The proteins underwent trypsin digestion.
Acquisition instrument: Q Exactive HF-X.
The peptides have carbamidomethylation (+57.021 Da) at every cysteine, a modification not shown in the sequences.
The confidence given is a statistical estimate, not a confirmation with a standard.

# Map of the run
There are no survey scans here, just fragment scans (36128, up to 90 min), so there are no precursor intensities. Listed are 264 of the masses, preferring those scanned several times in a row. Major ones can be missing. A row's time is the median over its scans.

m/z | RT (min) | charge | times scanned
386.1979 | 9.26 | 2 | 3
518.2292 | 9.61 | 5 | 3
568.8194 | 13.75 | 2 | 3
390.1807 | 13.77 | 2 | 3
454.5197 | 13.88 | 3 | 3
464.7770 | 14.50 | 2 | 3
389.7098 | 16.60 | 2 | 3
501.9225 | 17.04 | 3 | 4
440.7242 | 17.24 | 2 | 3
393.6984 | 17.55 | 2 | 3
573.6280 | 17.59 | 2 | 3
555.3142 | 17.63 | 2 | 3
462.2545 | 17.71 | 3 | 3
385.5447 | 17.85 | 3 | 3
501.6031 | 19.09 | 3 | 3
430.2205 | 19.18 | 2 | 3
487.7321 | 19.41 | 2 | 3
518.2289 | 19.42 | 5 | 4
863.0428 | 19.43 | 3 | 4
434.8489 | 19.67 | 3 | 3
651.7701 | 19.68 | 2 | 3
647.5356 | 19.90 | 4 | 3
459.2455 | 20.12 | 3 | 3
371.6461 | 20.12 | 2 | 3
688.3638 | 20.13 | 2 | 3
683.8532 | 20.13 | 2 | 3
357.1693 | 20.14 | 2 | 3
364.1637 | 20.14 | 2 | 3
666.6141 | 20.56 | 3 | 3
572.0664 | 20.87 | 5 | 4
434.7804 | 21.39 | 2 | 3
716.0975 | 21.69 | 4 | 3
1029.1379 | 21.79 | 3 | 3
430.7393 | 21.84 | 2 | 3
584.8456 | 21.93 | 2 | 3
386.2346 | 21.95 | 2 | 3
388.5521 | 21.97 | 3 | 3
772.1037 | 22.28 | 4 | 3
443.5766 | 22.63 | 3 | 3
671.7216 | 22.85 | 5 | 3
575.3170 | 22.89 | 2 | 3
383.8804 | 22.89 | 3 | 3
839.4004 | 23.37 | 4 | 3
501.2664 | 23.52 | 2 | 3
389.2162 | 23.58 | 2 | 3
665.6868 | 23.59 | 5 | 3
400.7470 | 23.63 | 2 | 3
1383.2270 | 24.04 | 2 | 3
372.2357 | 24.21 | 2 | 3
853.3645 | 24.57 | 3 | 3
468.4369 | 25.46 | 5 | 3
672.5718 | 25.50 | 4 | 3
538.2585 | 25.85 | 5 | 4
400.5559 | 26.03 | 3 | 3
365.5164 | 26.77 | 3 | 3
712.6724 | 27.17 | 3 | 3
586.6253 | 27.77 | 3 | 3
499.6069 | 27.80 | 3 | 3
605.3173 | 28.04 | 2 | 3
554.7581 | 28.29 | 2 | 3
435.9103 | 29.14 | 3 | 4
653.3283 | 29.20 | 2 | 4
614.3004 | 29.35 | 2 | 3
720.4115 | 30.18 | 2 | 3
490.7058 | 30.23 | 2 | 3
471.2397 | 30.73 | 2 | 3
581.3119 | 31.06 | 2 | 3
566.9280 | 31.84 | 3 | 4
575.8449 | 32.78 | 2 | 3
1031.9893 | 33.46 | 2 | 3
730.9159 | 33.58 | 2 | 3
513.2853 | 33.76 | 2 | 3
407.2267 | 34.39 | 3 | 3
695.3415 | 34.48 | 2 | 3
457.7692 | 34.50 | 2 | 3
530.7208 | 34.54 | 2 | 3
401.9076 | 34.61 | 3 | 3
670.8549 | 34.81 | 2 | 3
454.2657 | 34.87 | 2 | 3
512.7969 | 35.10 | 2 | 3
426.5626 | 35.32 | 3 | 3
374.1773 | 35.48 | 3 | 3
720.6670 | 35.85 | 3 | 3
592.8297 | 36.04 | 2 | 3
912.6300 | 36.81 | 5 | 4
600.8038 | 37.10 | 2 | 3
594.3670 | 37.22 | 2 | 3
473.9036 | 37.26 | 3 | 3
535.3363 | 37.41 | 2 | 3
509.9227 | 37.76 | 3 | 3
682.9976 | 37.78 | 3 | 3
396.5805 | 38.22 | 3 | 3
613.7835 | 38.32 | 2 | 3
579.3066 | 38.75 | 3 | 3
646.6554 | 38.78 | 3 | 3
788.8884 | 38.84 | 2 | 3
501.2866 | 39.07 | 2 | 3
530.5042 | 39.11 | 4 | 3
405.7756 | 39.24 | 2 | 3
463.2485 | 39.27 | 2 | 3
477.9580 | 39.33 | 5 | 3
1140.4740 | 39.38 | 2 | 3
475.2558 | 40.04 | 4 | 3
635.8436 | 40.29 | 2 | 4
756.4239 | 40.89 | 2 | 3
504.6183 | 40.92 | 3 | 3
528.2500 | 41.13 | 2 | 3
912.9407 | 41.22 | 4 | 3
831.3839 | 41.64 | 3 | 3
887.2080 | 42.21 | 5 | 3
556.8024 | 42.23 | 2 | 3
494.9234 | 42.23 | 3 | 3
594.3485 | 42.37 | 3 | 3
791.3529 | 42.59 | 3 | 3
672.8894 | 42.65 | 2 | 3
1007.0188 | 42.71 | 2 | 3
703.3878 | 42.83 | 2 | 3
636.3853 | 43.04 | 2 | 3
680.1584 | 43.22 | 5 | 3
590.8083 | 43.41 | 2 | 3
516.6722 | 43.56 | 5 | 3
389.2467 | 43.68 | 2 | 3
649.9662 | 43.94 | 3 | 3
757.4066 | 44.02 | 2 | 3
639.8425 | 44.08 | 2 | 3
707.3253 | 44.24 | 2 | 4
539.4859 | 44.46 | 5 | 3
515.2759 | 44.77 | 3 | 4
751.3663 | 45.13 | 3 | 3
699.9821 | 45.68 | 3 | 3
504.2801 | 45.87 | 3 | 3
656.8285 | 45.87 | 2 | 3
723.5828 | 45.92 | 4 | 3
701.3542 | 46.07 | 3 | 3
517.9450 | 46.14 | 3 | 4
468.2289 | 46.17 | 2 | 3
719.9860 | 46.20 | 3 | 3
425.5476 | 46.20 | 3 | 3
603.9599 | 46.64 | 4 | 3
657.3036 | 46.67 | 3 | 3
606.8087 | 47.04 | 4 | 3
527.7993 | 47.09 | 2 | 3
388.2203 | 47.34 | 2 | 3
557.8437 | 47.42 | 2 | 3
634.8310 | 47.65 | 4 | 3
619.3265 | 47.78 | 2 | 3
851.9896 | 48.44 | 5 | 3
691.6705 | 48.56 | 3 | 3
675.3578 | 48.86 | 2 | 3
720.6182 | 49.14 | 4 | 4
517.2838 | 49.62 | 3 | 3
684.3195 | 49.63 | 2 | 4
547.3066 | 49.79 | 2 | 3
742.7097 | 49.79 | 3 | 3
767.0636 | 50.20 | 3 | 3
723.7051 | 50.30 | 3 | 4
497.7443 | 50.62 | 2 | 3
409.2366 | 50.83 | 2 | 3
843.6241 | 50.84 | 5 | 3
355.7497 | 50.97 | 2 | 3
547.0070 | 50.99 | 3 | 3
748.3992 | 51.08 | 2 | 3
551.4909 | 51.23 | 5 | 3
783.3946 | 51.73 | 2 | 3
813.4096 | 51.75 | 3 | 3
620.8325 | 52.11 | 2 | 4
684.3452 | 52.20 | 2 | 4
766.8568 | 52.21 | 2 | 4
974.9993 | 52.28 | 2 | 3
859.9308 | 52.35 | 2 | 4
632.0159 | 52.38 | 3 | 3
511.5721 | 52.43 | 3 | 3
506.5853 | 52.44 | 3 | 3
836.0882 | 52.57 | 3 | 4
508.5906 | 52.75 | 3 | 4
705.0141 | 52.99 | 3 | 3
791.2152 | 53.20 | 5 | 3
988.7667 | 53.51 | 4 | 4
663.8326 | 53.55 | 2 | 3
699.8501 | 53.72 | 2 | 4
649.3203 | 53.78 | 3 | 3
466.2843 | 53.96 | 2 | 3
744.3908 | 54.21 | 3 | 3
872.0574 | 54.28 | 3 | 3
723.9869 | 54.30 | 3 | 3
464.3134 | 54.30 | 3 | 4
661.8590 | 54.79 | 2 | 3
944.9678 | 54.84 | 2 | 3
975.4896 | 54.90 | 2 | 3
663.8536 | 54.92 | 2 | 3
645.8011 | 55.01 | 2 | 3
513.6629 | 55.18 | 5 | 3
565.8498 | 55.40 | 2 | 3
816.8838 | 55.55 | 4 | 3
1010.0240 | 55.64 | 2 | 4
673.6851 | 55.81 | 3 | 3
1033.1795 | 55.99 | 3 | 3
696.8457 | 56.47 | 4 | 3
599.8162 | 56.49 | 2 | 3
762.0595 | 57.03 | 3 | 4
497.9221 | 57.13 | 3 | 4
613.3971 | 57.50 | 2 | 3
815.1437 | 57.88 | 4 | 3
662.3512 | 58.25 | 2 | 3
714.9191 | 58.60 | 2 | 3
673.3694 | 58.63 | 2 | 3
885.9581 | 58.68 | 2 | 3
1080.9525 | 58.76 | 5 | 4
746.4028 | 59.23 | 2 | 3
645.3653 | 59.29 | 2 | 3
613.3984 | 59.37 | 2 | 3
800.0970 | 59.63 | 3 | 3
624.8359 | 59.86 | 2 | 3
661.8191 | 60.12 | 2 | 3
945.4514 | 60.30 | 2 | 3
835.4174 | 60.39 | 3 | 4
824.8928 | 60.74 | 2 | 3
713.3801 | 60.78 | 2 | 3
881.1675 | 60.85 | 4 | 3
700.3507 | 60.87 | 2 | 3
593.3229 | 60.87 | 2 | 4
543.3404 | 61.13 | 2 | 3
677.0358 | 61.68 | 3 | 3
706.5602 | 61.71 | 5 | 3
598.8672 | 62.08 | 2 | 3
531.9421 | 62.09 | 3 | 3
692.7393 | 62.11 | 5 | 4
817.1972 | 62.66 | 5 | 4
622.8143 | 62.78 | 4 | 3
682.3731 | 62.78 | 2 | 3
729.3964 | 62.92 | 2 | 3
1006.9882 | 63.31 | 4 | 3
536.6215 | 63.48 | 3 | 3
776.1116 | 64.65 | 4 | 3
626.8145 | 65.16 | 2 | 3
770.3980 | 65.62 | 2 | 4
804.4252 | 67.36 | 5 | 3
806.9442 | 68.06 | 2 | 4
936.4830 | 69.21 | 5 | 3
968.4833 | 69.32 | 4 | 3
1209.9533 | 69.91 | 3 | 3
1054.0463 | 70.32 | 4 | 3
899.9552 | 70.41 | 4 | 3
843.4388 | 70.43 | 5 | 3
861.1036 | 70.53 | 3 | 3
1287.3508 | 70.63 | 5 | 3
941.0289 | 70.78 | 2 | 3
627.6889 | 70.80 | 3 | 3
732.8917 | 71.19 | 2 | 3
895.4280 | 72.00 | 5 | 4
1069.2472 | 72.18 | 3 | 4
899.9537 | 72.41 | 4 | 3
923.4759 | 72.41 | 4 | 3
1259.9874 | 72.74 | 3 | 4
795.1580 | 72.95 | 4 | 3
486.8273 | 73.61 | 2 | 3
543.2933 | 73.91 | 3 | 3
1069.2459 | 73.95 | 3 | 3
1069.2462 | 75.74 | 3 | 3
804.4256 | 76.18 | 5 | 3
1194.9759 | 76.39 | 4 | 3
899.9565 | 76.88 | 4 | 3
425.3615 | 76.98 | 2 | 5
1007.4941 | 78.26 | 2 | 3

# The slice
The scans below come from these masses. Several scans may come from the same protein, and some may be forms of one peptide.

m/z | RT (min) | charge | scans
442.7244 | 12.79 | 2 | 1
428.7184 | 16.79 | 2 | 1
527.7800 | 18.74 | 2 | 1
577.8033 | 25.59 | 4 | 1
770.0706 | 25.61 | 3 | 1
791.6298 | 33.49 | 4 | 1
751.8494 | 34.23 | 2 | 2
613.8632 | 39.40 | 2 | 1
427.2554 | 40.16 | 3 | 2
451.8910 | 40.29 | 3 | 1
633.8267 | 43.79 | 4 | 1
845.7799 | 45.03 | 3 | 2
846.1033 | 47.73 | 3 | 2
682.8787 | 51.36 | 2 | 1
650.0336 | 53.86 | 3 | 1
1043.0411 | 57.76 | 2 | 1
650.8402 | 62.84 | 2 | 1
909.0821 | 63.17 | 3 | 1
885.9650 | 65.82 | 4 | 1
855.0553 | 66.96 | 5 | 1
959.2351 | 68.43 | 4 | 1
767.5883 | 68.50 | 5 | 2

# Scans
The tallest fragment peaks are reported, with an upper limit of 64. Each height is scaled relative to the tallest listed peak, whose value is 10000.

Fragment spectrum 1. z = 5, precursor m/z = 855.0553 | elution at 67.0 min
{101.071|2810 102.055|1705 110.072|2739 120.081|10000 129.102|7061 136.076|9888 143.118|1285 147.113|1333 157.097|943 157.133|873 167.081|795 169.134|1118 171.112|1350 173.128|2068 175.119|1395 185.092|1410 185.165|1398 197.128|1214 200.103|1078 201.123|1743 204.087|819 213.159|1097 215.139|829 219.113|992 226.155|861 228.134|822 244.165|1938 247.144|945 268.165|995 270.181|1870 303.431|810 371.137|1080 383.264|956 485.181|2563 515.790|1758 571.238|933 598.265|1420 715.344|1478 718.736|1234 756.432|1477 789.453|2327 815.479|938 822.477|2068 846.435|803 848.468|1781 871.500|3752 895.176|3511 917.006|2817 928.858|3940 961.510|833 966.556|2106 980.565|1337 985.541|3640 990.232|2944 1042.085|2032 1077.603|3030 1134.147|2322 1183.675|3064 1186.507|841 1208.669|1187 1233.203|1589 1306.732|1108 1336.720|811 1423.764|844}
Likeliest peptide: EMQGGLVGSDETVALTAFVVIALHHGLAVLPDKNSEQLRR
P(correct): 0.90
Fragment assignments:
175.119 → y1
515.790 → y8++
848.468 → y15++
917.006 → y16++
985.541 → y17++
1042.085 → y18++
1077.603 → y19++
718.736 → y19+++
1134.147 → y20++
756.432 → y20+++
1183.675 → y21++
789.453 → y21+++
1233.203 → y22++
822.477 → y22+++
1306.732 → y23++
871.500 → y23+++
895.176 → y24+++
928.858 → y25+++
966.556 → y26+++
990.232 → y27+++
715.344 → b7
371.137 → b3-H2O
485.181 → b5-H2O
598.265 → b6-H2O
1186.507 → b12-H2O
102.055 → a1
129.102 → internal VG-CO
143.118 → internal GL-CO
157.097 → internal VG
171.112 → internal GL
173.128 → internal TV-CO
185.165 → internal LV-CO
197.128 → internal LT-H2O
201.123 → internal TV
213.159 → internal LV
215.139 → internal LT
219.113 → internal AF
228.134 → internal GGL
247.144 → internal FV
270.181 → internal GLV
383.264 → internal VVIA
101.071 → immonium Q
110.072 → immonium H
120.081 → immonium F

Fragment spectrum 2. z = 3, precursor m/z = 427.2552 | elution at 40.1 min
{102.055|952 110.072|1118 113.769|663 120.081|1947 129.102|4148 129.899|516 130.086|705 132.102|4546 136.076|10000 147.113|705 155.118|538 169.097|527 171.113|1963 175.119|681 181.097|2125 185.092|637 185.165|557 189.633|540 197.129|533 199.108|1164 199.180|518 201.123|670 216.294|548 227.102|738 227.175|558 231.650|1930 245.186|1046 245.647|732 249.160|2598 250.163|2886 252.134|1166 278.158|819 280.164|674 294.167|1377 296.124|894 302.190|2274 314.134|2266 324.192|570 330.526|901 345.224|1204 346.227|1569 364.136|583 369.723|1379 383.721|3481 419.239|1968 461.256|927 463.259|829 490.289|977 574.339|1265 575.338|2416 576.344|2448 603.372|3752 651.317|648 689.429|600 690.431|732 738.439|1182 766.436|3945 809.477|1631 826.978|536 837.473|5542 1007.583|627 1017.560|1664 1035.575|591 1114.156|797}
Likeliest peptide: RHPVLYAPTIL
P(correct): 0.99
Fragment assignments:
132.102 → y1
245.186 → y2
294.167 → b2
490.289 → b4
245.647 → b4++
603.372 → b5
302.190 → b5++
766.436 → b6
383.721 → b6++
837.473 → b7
419.239 → b7++
1035.575 → b9
227.175 → y2-H2O
1017.560 → b9-H2O
738.439 → a6
809.477 → a7
1007.583 → a9
169.097 → internal AP
171.113 → internal PT-CO
181.097 → internal PT-H2O
197.129 → internal PV
199.108 → internal PT
110.072 → immonium H
136.076 → immonium Y

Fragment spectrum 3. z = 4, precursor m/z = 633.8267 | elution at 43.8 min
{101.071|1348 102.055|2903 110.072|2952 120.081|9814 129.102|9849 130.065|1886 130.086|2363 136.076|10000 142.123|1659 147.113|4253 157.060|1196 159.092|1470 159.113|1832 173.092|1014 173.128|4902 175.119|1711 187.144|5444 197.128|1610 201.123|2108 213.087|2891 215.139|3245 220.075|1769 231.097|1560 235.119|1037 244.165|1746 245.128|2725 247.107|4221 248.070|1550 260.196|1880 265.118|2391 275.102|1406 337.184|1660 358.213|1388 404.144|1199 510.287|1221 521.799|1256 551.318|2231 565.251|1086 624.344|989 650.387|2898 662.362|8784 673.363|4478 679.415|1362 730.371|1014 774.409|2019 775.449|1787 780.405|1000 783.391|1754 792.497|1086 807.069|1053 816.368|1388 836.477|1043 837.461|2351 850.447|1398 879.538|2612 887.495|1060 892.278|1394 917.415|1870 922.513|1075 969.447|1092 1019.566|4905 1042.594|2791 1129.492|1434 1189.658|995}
Likeliest peptide: ITEVARMDNPDTFYSLKYQIK
P(correct): 0.99
Fragment assignments:
147.113 → y1
260.196 → y2
551.318 → y4
679.415 → y5
792.497 → y6
879.538 → y7
1042.594 → y8
521.799 → y8++
1189.658 → y9
730.371 → y18+++
807.069 → y20+++
215.139 → b2
129.102 → y1-H2O
130.086 → y1-NH3
197.128 → b2-H2O
187.144 → a2
101.071 → immonium Q
102.055 → immonium E
120.081 → immonium F
136.076 → immonium Y

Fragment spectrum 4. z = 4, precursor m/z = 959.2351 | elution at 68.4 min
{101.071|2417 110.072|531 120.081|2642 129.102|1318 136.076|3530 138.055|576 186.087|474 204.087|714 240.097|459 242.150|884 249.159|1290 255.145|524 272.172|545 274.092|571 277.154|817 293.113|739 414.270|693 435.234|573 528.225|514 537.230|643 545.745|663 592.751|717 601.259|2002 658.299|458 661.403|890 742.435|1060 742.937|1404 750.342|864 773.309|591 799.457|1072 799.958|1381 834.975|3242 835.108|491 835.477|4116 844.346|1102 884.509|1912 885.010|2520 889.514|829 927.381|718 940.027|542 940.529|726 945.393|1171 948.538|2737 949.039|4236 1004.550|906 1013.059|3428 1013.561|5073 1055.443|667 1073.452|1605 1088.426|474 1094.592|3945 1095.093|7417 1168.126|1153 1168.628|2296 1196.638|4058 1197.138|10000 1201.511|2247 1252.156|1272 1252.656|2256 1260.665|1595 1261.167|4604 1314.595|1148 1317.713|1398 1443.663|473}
Likeliest peptide: IYEDHDATQQLQGFYEQVANPLLRDVELLYPR
P(correct): 0.99
Fragment assignments:
272.172 → y2
435.234 → y3
661.403 → y5
889.514 → y7
742.435 → y12++
799.457 → y13++
834.975 → y14++
884.509 → y15++
948.538 → y16++
1013.059 → y17++
1094.592 → y18++
1168.126 → y19++
1196.638 → y20++
1260.665 → y21++
277.154 → b2
773.309 → b6
844.346 → b7
945.393 → b8
1073.452 → b9
537.230 → b9++
1201.511 → b10
601.259 → b10++
1314.595 → b11
750.342 → b13++
255.145 → y2-NH3
940.027 → y16-NH3++
1252.156 → y21-NH3++
927.381 → b8-H2O
1055.443 → b9-H2O
528.225 → b9-H2O++
592.751 → b10-NH3++
249.159 → a2
186.087 → internal QG
242.150 → internal QL
293.113 → internal YE
101.071 → immonium Q
110.072 → immonium H
120.081 → immonium F
136.076 → immonium Y
742.937 → y12++ isotope
799.958 → y13++ isotope
835.477 → y14++ isotope
885.010 → y15++ isotope
940.529 → y16-NH3++ isotope
949.039 → y16++ isotope
1013.561 → y17++ isotope
1095.093 → y18++ isotope
1168.628 → y19++ isotope
1197.138 → y20++ isotope
1252.656 → y21-NH3++ isotope
1261.167 → y21++ isotope

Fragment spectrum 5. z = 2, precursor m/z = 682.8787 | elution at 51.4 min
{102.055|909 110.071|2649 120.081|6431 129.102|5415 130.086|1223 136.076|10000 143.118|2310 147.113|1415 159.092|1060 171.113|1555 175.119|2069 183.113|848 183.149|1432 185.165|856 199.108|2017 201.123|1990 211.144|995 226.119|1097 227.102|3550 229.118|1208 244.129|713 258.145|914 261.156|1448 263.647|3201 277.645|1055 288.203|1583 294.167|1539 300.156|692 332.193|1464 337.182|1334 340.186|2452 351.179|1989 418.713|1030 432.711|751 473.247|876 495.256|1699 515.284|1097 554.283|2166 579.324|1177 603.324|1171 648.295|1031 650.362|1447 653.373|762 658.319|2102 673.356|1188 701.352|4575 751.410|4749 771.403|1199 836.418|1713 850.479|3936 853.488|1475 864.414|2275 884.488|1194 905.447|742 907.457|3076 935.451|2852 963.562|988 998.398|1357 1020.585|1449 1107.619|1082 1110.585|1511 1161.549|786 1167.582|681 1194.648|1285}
Likeliest peptide: GLSSGLVTAALYGR
P(correct): 0.99
Fragment assignments:
175.119 → y1
579.324 → y5
650.362 → y6
751.410 → y7
850.479 → y8
963.562 → y9
1020.585 → y10
1107.619 → y11
1194.648 → y12
171.113 → b2
258.145 → b3
515.284 → b6
143.118 → a2
226.119 → internal TAA-H2O
244.129 → internal TAA
136.076 → immonium Y

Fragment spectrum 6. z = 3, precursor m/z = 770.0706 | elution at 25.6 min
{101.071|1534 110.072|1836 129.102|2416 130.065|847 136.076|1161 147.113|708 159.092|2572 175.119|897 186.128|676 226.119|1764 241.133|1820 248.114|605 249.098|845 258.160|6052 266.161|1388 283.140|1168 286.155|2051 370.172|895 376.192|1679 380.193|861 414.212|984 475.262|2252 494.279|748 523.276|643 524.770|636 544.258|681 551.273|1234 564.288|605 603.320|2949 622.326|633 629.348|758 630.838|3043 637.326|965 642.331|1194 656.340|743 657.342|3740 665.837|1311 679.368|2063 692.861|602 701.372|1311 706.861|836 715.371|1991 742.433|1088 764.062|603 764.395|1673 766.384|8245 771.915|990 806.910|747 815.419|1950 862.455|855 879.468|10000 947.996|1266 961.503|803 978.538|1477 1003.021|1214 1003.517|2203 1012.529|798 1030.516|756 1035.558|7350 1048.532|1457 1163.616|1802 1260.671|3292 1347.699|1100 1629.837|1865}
Likeliest peptide: WVQHKPGQSPQGVIYQVSNR
P(correct): 0.99
Fragment assignments:
175.119 → y1
376.192 → y3
475.262 → y4
603.320 → y5
766.384 → y6
879.468 → y7
978.538 → y8
1035.558 → y9
1163.616 → y10
1260.671 → y11
630.838 → y11++
1347.699 → y12
1629.837 → y15
815.419 → y15++
947.996 → y17++
286.155 → b2
414.212 → b3
551.273 → b4
679.368 → b5
961.503 → b8
1048.532 → b9
524.770 → b9++
637.326 → b11++
665.837 → b12++
715.371 → b13++
771.915 → b14++
622.326 → y11-NH3++
806.910 → y15-NH3++
1003.021 → y18-H2O++
1003.517 → y18-NH3++
1030.516 → b9-H2O
564.288 → b10-H2O++
706.861 → b13-NH3++
258.160 → a2
523.276 → a4
764.062 → p-H2O+++
764.395 → p-NH3+++
226.119 → internal PQ
266.161 → internal HK
283.140 → internal PGQ
370.172 → internal PGQS
101.071 → immonium Q
110.072 → immonium H
136.076 → immonium Y
159.092 → immonium W

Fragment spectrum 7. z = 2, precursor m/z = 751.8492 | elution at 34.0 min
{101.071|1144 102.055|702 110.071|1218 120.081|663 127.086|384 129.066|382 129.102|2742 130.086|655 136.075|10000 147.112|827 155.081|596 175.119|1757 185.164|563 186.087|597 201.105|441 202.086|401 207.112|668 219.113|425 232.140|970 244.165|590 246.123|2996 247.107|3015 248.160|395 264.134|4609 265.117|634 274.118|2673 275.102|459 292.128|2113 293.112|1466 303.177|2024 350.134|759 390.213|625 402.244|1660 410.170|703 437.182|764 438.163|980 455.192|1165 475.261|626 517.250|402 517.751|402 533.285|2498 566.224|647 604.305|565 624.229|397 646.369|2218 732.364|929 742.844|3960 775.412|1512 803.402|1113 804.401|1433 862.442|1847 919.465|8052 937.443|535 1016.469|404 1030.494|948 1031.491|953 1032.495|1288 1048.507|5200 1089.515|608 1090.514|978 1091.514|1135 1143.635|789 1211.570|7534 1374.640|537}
Likeliest peptide: QYYEGSEIMVAGR
P(correct): 0.99
Fragment assignments:
175.119 → y1
232.140 → y2
303.177 → y3
402.244 → y4
533.285 → y5
646.369 → y6
775.412 → y7
862.442 → y8
919.465 → y9
1048.507 → y10
1211.570 → y11
1374.640 → y12
292.128 → b2
455.192 → b3
1030.494 → y10-H2O
274.118 → b2-H2O
275.102 → b2-NH3
437.182 → b3-H2O
438.163 → b3-NH3
566.224 → b4-H2O
624.229 → b5-NH3
101.071 → a1
264.134 → a2
742.844 → p-H2O++
129.066 → internal AG
265.117 → internal YE-CO
293.112 → internal YE
350.134 → internal YEG
102.055 → immonium E
136.075 → immonium Y
1031.491 → y10-H2O isotope

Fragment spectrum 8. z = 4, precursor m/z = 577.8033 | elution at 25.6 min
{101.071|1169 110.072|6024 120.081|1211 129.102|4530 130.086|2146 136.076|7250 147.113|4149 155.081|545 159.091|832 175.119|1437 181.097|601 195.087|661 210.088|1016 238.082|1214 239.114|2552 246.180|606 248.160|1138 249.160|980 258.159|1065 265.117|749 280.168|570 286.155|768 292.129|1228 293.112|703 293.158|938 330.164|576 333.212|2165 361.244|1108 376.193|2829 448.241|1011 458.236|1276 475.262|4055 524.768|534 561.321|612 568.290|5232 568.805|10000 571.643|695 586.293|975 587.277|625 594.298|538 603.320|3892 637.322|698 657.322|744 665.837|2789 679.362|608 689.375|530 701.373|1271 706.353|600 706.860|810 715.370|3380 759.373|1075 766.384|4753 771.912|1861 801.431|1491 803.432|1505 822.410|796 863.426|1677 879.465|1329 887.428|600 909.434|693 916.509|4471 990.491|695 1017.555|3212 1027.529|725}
Same neutral mass as scan 6, in a different charge state and at about the same time. Shared peaks include scan 6's b13++, b14++, y1, y3, y4, y5, y6 and y7.
Likeliest peptide: WVQHKPGQSPQGVIYQVSNR
P(correct): 0.99
Fragment assignments:
175.119 → y1
376.193 → y3
475.262 → y4
603.320 → y5
766.384 → y6
879.465 → y7
286.155 → b2
679.362 → b5
524.768 → b9++
637.322 → b11++
665.837 → b12++
715.370 → b13++
771.912 → b14++
458.236 → y4-NH3
586.293 → y5-NH3
293.158 → y5-H2O++
1017.555 → y9-H2O
657.322 → b12-NH3++
706.860 → b13-NH3++
258.159 → a2
155.081 → internal PG
292.129 → internal YQ
101.071 → immonium Q
110.072 → immonium H
136.076 → immonium Y
159.091 → immonium W

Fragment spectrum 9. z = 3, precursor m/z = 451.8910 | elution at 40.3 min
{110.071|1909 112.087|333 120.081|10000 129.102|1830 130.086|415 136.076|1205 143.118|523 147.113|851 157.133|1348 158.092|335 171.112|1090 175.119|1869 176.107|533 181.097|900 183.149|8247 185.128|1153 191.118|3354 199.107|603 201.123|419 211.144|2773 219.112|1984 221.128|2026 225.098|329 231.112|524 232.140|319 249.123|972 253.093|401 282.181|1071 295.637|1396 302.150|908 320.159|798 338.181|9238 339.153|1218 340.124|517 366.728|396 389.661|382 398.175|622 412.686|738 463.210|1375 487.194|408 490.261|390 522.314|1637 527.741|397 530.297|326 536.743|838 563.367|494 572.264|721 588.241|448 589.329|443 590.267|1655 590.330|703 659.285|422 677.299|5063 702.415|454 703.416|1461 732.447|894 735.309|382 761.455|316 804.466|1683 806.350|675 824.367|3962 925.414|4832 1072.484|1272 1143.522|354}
Likeliest peptide: PLAFTFSHDYR
P(correct): 0.99
Fragment assignments:
175.119 → y1
338.181 → y2
590.267 → y4
295.637 → y4++
677.299 → y5
339.153 → y5++
824.367 → y6
412.686 → y6++
925.414 → y7
463.210 → y7++
1072.484 → y8
536.743 → y8++
1143.522 → y9
572.264 → y9++
211.144 → b2
282.181 → b3
530.297 → b5
158.092 → y1-NH3
659.285 → y5-H2O
806.350 → y6-H2O
527.741 → y8-H2O++
183.149 → a2
157.133 → internal LA-CO
185.128 → internal LA
191.118 → internal AF-CO
219.112 → internal AF
221.128 → internal FT-CO
225.098 → internal SH
231.112 → internal FT-H2O
249.123 → internal FT
253.093 → internal HD
302.150 → internal AFT-H2O
320.159 → internal AFT
340.124 → internal SHD
487.194 → internal FSHD
110.071 → immonium H
112.087 → immonium R-NH3
120.081 → immonium F
136.076 → immonium Y

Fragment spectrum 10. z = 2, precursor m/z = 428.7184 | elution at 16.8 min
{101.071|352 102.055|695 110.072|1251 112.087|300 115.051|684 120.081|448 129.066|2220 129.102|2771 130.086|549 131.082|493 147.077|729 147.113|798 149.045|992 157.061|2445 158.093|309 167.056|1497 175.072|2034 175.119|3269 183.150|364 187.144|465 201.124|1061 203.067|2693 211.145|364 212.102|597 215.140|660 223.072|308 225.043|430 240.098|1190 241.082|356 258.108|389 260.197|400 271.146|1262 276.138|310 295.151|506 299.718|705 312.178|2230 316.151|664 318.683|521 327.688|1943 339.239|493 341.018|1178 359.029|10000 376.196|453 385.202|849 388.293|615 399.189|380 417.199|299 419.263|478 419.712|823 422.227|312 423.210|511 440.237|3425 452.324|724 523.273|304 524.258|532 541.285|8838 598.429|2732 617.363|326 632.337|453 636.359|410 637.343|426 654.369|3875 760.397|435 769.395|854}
Likeliest peptide: SDLTQHR
P(correct): 0.99
Fragment assignments:
175.119 → y1
312.178 → y2
440.237 → y3
541.285 → y4
271.146 → y4++
654.369 → y5
327.688 → y5++
769.395 → y6
385.202 → y6++
203.067 → b2
316.151 → b3
417.199 → b4
158.093 → y1-NH3
295.151 → y2-NH3
422.227 → y3-H2O
423.210 → y3-NH3
523.273 → y4-H2O
524.258 → y4-NH3
636.359 → y5-H2O
637.343 → y5-NH3
318.683 → y5-H2O++
376.196 → y6-H2O++
399.189 → b4-H2O
175.072 → a2
419.712 → p-H2O++
187.144 → internal LT-CO
215.140 → internal LT
101.071 → immonium Q
110.072 → immonium H
112.087 → immonium R-NH3

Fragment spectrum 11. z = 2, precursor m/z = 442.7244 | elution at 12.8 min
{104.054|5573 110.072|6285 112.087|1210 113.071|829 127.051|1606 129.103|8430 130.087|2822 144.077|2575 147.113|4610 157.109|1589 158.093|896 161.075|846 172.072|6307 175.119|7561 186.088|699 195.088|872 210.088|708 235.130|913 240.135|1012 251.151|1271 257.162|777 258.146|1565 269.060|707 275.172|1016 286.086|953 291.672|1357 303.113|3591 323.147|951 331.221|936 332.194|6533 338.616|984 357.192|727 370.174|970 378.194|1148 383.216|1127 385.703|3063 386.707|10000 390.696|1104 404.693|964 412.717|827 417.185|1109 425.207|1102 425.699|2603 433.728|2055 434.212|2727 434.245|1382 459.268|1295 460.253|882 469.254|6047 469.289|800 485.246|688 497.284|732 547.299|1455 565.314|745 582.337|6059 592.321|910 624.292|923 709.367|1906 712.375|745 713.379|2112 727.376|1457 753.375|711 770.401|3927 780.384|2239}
Likeliest peptide: NGMLHGQK
P(correct): 0.99
Fragment assignments:
147.113 → y1
275.172 → y2
332.194 → y3
469.254 → y4
235.130 → y4++
582.337 → y5
291.672 → y5++
713.379 → y6
357.192 → y6++
770.401 → y7
385.703 → y7++
172.072 → b2
303.113 → b3
129.103 → y1-H2O
130.087 → y1-NH3
257.162 → y2-H2O
258.146 → y2-NH3
565.314 → y5-NH3
753.375 → y7-NH3
286.086 → b3-NH3
144.077 → a2
434.212 → p-NH3++
158.093 → internal GQ-CO
186.088 → internal GQ
195.088 → internal HG
251.151 → internal LH
323.147 → internal HGQ
104.054 → immonium M
110.072 → immonium H

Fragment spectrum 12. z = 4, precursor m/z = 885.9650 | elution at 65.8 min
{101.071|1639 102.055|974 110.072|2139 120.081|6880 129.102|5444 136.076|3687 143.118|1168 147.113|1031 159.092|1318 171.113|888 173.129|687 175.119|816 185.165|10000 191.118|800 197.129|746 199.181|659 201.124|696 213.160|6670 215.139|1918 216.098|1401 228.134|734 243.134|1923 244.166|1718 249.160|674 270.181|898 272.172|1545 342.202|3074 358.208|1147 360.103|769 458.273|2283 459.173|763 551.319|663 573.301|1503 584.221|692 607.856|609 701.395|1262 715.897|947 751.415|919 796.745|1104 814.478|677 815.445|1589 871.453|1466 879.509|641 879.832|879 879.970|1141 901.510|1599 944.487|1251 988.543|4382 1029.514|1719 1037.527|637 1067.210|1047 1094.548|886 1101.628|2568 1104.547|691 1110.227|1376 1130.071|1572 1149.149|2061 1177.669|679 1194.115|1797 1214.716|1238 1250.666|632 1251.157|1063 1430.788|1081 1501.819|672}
Likeliest peptide: VLELDDEVQIKANWEEGAASELLSSLKDSVPR
P(correct): 0.90
Fragment assignments:
175.119 → y1
272.172 → y2
458.273 → y4
573.301 → y5
701.395 → y6
814.478 → y7
901.510 → y8
988.543 → y9
1101.628 → y10
551.319 → y10++
1214.716 → y11
607.856 → y11++
1430.788 → y13
715.897 → y13++
1501.819 → y14
751.415 → y14++
815.445 → y16++
879.970 → y17++
944.487 → y18++
1037.527 → y19++
1094.548 → y20++
1130.071 → y21++
1194.115 → y22++
1250.666 → y23++
1029.514 → y28+++
1067.210 → y29+++
1110.227 → y30+++
213.160 → b2
342.202 → b3
871.453 → y17-NH3++
185.165 → a2
173.129 → internal LS-CO
197.129 → internal VP
201.124 → internal LS
215.139 → internal LE-CO
228.134 → internal VQ
243.134 → internal LE
360.103 → internal DDE
459.173 → internal DDEV
101.071 → immonium Q
102.055 → immonium E
159.092 → immonium W
1251.157 → y23++ isotope

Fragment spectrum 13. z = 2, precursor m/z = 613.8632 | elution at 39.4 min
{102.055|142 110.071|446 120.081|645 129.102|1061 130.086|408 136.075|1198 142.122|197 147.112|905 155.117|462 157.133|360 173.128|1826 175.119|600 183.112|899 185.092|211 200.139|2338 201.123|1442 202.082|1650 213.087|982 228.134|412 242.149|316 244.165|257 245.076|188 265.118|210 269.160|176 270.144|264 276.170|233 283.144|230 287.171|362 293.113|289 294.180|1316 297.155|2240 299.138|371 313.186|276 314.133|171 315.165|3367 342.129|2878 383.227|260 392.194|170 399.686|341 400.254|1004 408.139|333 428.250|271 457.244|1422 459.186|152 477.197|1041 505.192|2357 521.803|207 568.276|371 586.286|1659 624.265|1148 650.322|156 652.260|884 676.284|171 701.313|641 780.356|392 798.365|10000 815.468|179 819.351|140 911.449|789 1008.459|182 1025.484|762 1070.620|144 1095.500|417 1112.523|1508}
Likeliest peptide: ALGAVLEELRR
P(correct): 0.90
Fragment assignments:
175.119 → y1
815.468 → y6
521.803 → y9++
242.149 → b3
313.186 → b4
157.133 → a2
102.055 → immonium E
Probably co-isolated: ISNIPDEYFK (2+), giving y1 147.112, b2 201.123, y2 294.180, b3 315.165, b4 428.250, y3 457.244, y4 586.286, y5 701.313, y6 798.365, y7 911.449, y8 1025.484, y9 1112.523

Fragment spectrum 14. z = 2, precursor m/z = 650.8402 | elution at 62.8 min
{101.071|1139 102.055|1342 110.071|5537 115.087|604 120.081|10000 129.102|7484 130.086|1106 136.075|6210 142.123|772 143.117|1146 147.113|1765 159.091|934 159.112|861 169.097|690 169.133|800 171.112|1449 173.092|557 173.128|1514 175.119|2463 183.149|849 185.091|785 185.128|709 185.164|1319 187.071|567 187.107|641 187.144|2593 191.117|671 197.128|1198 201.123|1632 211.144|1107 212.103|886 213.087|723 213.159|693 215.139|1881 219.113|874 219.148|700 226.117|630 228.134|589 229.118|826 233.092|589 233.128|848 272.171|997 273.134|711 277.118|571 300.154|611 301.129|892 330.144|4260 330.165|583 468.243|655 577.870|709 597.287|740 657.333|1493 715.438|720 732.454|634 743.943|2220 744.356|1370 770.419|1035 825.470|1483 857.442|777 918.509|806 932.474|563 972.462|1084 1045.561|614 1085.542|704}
Likeliest peptide: LTLDIFEYASK as its M+1 isotope
P(correct): 0.90
Fragment assignments:
147.113 → y1
468.243 → y4
597.287 → y5
744.356 → y6
857.442 → y7
972.462 → y8
1085.542 → y9
215.139 → b2
129.102 → y1-H2O
130.086 → y1-NH3
197.128 → b2-H2O
187.144 → a2
330.165 → internal TLD
102.055 → immonium E
120.081 → immonium F
136.075 → immonium Y

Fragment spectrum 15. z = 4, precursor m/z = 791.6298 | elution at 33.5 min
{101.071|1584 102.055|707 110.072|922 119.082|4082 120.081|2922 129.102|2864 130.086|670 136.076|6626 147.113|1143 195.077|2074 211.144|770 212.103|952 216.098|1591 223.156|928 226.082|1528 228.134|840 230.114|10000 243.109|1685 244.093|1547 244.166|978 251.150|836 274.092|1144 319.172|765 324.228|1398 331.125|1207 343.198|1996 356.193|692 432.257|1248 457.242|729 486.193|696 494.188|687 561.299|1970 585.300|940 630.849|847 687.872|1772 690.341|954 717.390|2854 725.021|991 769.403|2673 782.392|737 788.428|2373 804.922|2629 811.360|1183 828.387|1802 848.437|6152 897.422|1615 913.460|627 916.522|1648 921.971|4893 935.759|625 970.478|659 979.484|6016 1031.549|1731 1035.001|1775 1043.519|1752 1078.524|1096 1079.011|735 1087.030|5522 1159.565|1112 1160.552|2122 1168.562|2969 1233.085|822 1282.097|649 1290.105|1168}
Likeliest peptide: TQLNQNEYSQDFSAYNTKDKAGVELSGR
P(correct): 0.99
Fragment assignments:
319.172 → y3
432.257 → y4
561.299 → y5
717.390 → y7
788.428 → y8
916.522 → y9
1031.549 → y10
630.849 → y12++
687.872 → y13++
769.403 → y14++
804.922 → y15++
848.437 → y16++
921.971 → y17++
979.484 → y18++
1043.519 → y19++
1087.030 → y20++
725.021 → y20+++
1168.562 → y21++
1233.085 → y22++
1290.105 → y23++
230.114 → b2
343.198 → b3
457.242 → b4
585.300 → b5
828.387 → b7
913.460 → y17-NH3++
970.478 → y18-H2O++
1035.001 → y19-NH3++
1078.524 → y20-NH3++
1159.565 → y21-H2O++
212.103 → b2-H2O
811.360 → b7-NH3
216.098 → internal SQ
226.082 → internal NE-H2O
228.134 → internal LN
243.109 → internal NQ
244.093 → internal NE
331.125 → internal SQD
356.193 → internal QLN
486.193 → internal NQNE
494.188 → internal NEYS
101.071 → immonium Q
102.055 → immonium E
120.081 → immonium F
136.076 → immonium Y

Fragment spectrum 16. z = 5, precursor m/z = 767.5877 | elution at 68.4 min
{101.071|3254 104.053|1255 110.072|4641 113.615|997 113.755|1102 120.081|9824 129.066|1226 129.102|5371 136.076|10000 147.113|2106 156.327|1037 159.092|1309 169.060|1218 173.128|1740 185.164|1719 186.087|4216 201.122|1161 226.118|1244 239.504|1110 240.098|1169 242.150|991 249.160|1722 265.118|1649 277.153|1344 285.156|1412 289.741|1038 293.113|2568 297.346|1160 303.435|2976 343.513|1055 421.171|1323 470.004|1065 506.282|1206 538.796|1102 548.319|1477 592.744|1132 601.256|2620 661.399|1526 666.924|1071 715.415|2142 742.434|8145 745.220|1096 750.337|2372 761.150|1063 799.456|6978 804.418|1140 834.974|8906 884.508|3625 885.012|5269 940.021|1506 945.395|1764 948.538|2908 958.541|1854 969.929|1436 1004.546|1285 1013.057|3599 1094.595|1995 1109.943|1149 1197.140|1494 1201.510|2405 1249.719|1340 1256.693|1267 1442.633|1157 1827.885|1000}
The same neutral mass as scan 4, at another charge and at about the same time. Shared peaks include scan 4's y5, y12++, y13++, y14++, y15++, y16++, y17++ and y18++.
Likeliest peptide: IYEDHDATQQLQGFYEQVANPLLRDVELLYPR
P(correct): 0.90
Fragment assignments:
548.319 → y4
661.399 → y5
1004.546 → y8
742.434 → y12++
799.456 → y13++
834.974 → y14++
884.508 → y15++
948.538 → y16++
1013.057 → y17++
1094.595 → y18++
277.153 → b2
945.395 → b8
1201.510 → b10
601.256 → b10++
750.337 → b13++
969.929 → b16++
1256.693 → y10-NH3
940.021 → y16-NH3++
592.744 → b10-NH3++
249.160 → a2
186.087 → internal QG
242.150 → internal QL
265.118 → internal YE-CO
285.156 → internal VAN
293.113 → internal YE
421.171 → internal YEQ
101.071 → immonium Q
110.072 → immonium H
120.081 → immonium F
136.076 → immonium Y
885.012 → y15++ isotope

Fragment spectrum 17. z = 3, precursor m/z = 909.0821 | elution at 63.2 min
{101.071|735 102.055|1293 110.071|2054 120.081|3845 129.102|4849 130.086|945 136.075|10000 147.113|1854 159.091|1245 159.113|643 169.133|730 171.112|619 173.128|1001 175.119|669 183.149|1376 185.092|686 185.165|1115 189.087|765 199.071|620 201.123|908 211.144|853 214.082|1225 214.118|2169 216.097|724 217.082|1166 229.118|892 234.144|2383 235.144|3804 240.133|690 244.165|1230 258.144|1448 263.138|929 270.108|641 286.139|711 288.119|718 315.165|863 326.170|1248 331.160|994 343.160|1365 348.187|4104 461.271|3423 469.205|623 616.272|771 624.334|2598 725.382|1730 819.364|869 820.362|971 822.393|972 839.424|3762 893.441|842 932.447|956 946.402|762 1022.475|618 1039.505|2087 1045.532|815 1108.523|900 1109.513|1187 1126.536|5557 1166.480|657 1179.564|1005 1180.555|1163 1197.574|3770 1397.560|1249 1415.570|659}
Likeliest peptide: GGVEGSFGSWGYSGSLASEANTYLNSK
P(correct): 0.99
Fragment assignments:
147.113 → y1
234.144 → y2
348.187 → y3
461.271 → y4
624.334 → y5
725.382 → y6
839.424 → y7
1039.505 → y9
1126.536 → y10
1197.574 → y11
214.118 → b3
343.160 → b4
129.102 → y1-H2O
130.086 → y1-NH3
331.160 → y3-NH3
822.393 → y7-NH3
893.441 → y8-NH3
1022.475 → y9-NH3
1108.523 → y10-H2O
1109.513 → y10-NH3
1179.564 → y11-H2O
1180.555 → y11-NH3
469.205 → b6-H2O
616.272 → b7-H2O
946.402 → b10-H2O
1166.480 → b12-H2O
315.165 → a4
173.128 → internal SL-CO
189.087 → internal SE-CO
199.071 → internal SE-H2O
201.123 → internal SL
216.097 → internal NT
217.082 → internal SE
229.118 → internal VE
240.133 → internal GSL-H2O
258.144 → internal GSL
270.108 → internal ASE-H2O
286.139 → internal GVE
288.119 → internal ASE
102.055 → immonium E
120.081 → immonium F
136.075 → immonium Y
159.091 → immonium W

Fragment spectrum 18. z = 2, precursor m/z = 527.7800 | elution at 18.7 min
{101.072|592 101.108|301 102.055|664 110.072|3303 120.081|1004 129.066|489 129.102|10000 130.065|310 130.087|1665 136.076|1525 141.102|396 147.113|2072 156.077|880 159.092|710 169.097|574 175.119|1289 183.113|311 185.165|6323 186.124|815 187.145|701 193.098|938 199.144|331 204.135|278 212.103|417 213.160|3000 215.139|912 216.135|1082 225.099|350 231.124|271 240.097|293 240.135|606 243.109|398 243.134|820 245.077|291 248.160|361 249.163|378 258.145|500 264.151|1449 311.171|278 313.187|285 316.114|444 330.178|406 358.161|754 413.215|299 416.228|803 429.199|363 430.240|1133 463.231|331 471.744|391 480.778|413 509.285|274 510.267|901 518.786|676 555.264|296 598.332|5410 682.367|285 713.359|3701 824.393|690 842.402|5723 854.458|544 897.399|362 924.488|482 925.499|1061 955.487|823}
Likeliest peptide: VLEDAPPGTR
P(correct): 0.99
Fragment assignments:
175.119 → y1
430.240 → y4
264.151 → y5++
598.332 → y6
713.359 → y7
842.402 → y8
955.487 → y9
213.160 → b2
413.215 → y4-NH3
509.285 → y5-H2O
510.267 → y5-NH3
824.393 → y8-H2O
185.165 → a2
141.102 → internal AP-CO
169.097 → internal AP
215.139 → internal LE-CO
243.134 → internal LE
245.077 → internal ED
316.114 → internal EDA
358.161 → internal LED
429.199 → internal LEDA
102.055 → immonium E

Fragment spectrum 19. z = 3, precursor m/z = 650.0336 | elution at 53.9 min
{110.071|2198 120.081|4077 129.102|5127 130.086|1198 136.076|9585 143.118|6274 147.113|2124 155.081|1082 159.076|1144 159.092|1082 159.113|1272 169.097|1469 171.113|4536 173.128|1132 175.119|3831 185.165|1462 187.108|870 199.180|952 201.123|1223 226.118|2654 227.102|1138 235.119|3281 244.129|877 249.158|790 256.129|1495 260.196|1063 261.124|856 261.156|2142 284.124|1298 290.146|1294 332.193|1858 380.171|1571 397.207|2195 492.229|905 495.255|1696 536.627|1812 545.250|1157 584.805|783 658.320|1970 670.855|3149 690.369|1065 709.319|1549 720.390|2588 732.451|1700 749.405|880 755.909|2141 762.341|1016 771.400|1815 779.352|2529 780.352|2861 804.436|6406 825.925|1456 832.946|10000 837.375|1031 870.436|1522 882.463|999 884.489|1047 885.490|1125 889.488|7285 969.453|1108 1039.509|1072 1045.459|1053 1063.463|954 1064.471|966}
Likeliest peptide: AVLGPAVQLLPWQREDR
P(correct): 0.99
Fragment assignments:
175.119 → y1
290.146 → y2
670.855 → y10++
720.390 → y11++
755.909 → y12++
804.436 → y13++
832.946 → y14++
889.488 → y15++
171.113 → b2
969.453 → y7-NH3
143.118 → a2
226.118 → internal GPA
159.092 → immonium W

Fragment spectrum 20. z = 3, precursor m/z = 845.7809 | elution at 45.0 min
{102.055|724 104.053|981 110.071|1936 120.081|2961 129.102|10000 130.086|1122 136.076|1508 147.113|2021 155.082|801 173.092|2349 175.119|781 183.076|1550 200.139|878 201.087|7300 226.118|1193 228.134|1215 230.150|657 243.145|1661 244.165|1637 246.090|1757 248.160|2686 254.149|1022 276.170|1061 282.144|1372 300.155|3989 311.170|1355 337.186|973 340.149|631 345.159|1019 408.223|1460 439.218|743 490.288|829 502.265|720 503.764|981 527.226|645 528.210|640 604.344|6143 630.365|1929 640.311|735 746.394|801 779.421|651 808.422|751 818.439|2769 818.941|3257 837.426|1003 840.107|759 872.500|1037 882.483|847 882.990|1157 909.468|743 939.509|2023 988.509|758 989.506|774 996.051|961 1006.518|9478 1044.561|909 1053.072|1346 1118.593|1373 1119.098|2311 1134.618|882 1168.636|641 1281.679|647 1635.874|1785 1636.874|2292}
Likeliest peptide: EAVMNINKPGSLFKPTNGFLETK
P(correct): 0.99
Fragment assignments:
147.113 → y1
248.160 → y2
490.288 → y4
808.422 → y7
909.468 → y8
1006.518 → y9
503.764 → y9++
1134.618 → y10
1281.679 → y11
1635.874 → y15
818.439 → y15++
882.483 → y16++
939.509 → y17++
996.051 → y18++
1053.072 → y19++
1118.593 → y20++
201.087 → b2
300.155 → b3
129.102 → y1-H2O
130.086 → y1-NH3
230.150 → y2-H2O
988.509 → y9-H2O
1044.561 → y19-NH3++
183.076 → b2-H2O
282.144 → b3-H2O
527.226 → b5-H2O
528.210 → b5-NH3
640.311 → b6-H2O
102.055 → a1
173.092 → a2
840.107 → p-NH3+++
155.082 → internal PG
200.139 → internal NI-CO
228.134 → internal NI
243.145 → internal NK
246.090 → internal MN
276.170 → internal FK
345.159 → internal VMN
502.265 → internal PGSLF
630.365 → internal PGSLFK
104.053 → immonium M
120.081 → immonium F
818.941 → y15++ isotope
882.990 → y16++ isotope
989.506 → y9-H2O isotope
1119.098 → y20++ isotope
1636.874 → y15 isotope

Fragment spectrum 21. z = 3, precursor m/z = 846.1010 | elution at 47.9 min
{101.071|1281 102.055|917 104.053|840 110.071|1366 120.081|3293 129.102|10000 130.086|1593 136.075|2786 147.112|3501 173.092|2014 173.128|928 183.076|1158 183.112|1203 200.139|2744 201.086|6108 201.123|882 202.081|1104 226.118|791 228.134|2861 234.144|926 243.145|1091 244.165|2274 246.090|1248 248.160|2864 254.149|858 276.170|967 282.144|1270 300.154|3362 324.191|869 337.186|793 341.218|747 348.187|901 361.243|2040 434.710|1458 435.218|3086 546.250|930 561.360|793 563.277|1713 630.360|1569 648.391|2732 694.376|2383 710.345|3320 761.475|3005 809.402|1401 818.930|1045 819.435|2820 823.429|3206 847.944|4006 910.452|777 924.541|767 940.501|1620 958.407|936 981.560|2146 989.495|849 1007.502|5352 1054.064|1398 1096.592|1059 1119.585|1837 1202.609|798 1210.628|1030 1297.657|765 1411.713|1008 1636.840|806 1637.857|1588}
Against scan 20, this peptide measures about 0.96 Da heavier. Recurring here: that scan's b2, b3, y1 and y2. Moved by the same mass, divided by the ion's charge: scan 20's y15 to 1636.840, y15++ to 818.930.
Likeliest peptide: EAVMNINKPGSLFKPTN[+0.9840]GFLETK
P(correct): 0.90
Fragment assignments:
147.112 → y1
248.160 → y2
694.376 → y6
809.402 → y7
910.452 → y8
1007.502 → y9
1636.840 → y15
818.930 → y15++
201.086 → b2
300.154 → b3
129.102 → y1-H2O
130.086 → y1-NH3
989.495 → y9-H2O
183.076 → b2-H2O
282.144 → b3-H2O
102.055 → a1
173.092 → a2
630.360 → internal PGSLFK
104.053 → immonium M
120.081 → immonium F

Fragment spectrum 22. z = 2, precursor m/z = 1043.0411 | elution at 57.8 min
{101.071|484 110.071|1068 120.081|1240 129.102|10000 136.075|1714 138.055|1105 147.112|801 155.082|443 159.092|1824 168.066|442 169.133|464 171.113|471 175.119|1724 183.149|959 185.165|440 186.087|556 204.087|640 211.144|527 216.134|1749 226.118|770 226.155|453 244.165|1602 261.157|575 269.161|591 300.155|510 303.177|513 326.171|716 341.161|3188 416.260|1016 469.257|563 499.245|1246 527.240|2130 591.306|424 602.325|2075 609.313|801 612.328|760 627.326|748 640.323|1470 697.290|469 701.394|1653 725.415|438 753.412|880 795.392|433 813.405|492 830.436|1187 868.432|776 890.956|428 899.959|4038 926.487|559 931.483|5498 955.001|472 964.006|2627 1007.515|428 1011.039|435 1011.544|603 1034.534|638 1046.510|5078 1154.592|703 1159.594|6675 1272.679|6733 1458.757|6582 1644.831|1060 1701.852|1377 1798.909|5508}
Likeliest peptide: ASKPGWWLLDTEVGEIQR
P(correct): 0.99
Fragment assignments:
175.119 → y1
303.177 → y2
416.260 → y3
602.325 → y5
701.394 → y6
830.436 → y7
931.483 → y8
1046.510 → y9
1159.594 → y10
1272.679 → y11
1458.757 → y12
1644.831 → y13
1701.852 → y14
1798.909 → y15
899.959 → y15++
964.006 → y16++
1007.515 → y17++
627.326 → b6
813.405 → b7
926.487 → b8
1154.592 → b10
890.956 → y15-H2O++
955.001 → y16-H2O++
269.161 → b3-H2O
609.313 → b6-H2O
795.392 → b7-H2O
1034.534 → p-NH3++
155.082 → internal PG
216.134 → internal SK
226.155 → internal KP
300.155 → internal GEI
341.161 → internal PGW
469.257 → internal KPGW
527.240 → internal PGWW
640.323 → internal PGWWL
753.412 → internal PGWWLL
101.071 → immonium Q
159.092 → immonium W

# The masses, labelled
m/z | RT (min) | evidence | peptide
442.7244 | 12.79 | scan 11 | NGMLHGQK
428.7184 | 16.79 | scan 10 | SDLTQHR
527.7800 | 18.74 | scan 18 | VLEDAPPGTR
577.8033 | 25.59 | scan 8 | WVQHKPGQSPQGVIYQVSNR
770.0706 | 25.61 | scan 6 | WVQHKPGQSPQGVIYQVSNR
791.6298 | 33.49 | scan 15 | TQLNQNEYSQDFSAYNTKDKAGVELSGR
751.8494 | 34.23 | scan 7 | QYYEGSEIMVAGR
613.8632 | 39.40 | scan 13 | ALGAVLEELRR
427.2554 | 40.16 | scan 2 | RHPVLYAPTIL
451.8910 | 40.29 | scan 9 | PLAFTFSHDYR
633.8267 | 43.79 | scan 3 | ITEVARMDNPDTFYSLKYQIK
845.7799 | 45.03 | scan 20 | EAVMNINKPGSLFKPTNGFLETK
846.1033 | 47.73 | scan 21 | EAVMNINKPGSLFKPTN[+0.9840]GFLETK
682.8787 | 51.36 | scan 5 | GLSSGLVTAALYGR
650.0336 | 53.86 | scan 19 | AVLGPAVQLLPWQREDR
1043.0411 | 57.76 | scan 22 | ASKPGWWLLDTEVGEIQR
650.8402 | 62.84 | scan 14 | LTLDIFEYASK as its M+1 isotope
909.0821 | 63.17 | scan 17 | GGVEGSFGSWGYSGSLASEANTYLNSK
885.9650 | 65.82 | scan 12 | VLELDDEVQIKANWEEGAASELLSSLKDSVPR
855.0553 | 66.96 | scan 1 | EMQGGLVGSDETVALTAFVVIALHHGLAVLPDKNSEQLRR
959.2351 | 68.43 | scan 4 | IYEDHDATQQLQGFYEQVANPLLRDVELLYPR
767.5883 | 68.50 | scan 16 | IYEDHDATQQLQGFYEQVANPLLRDVELLYPR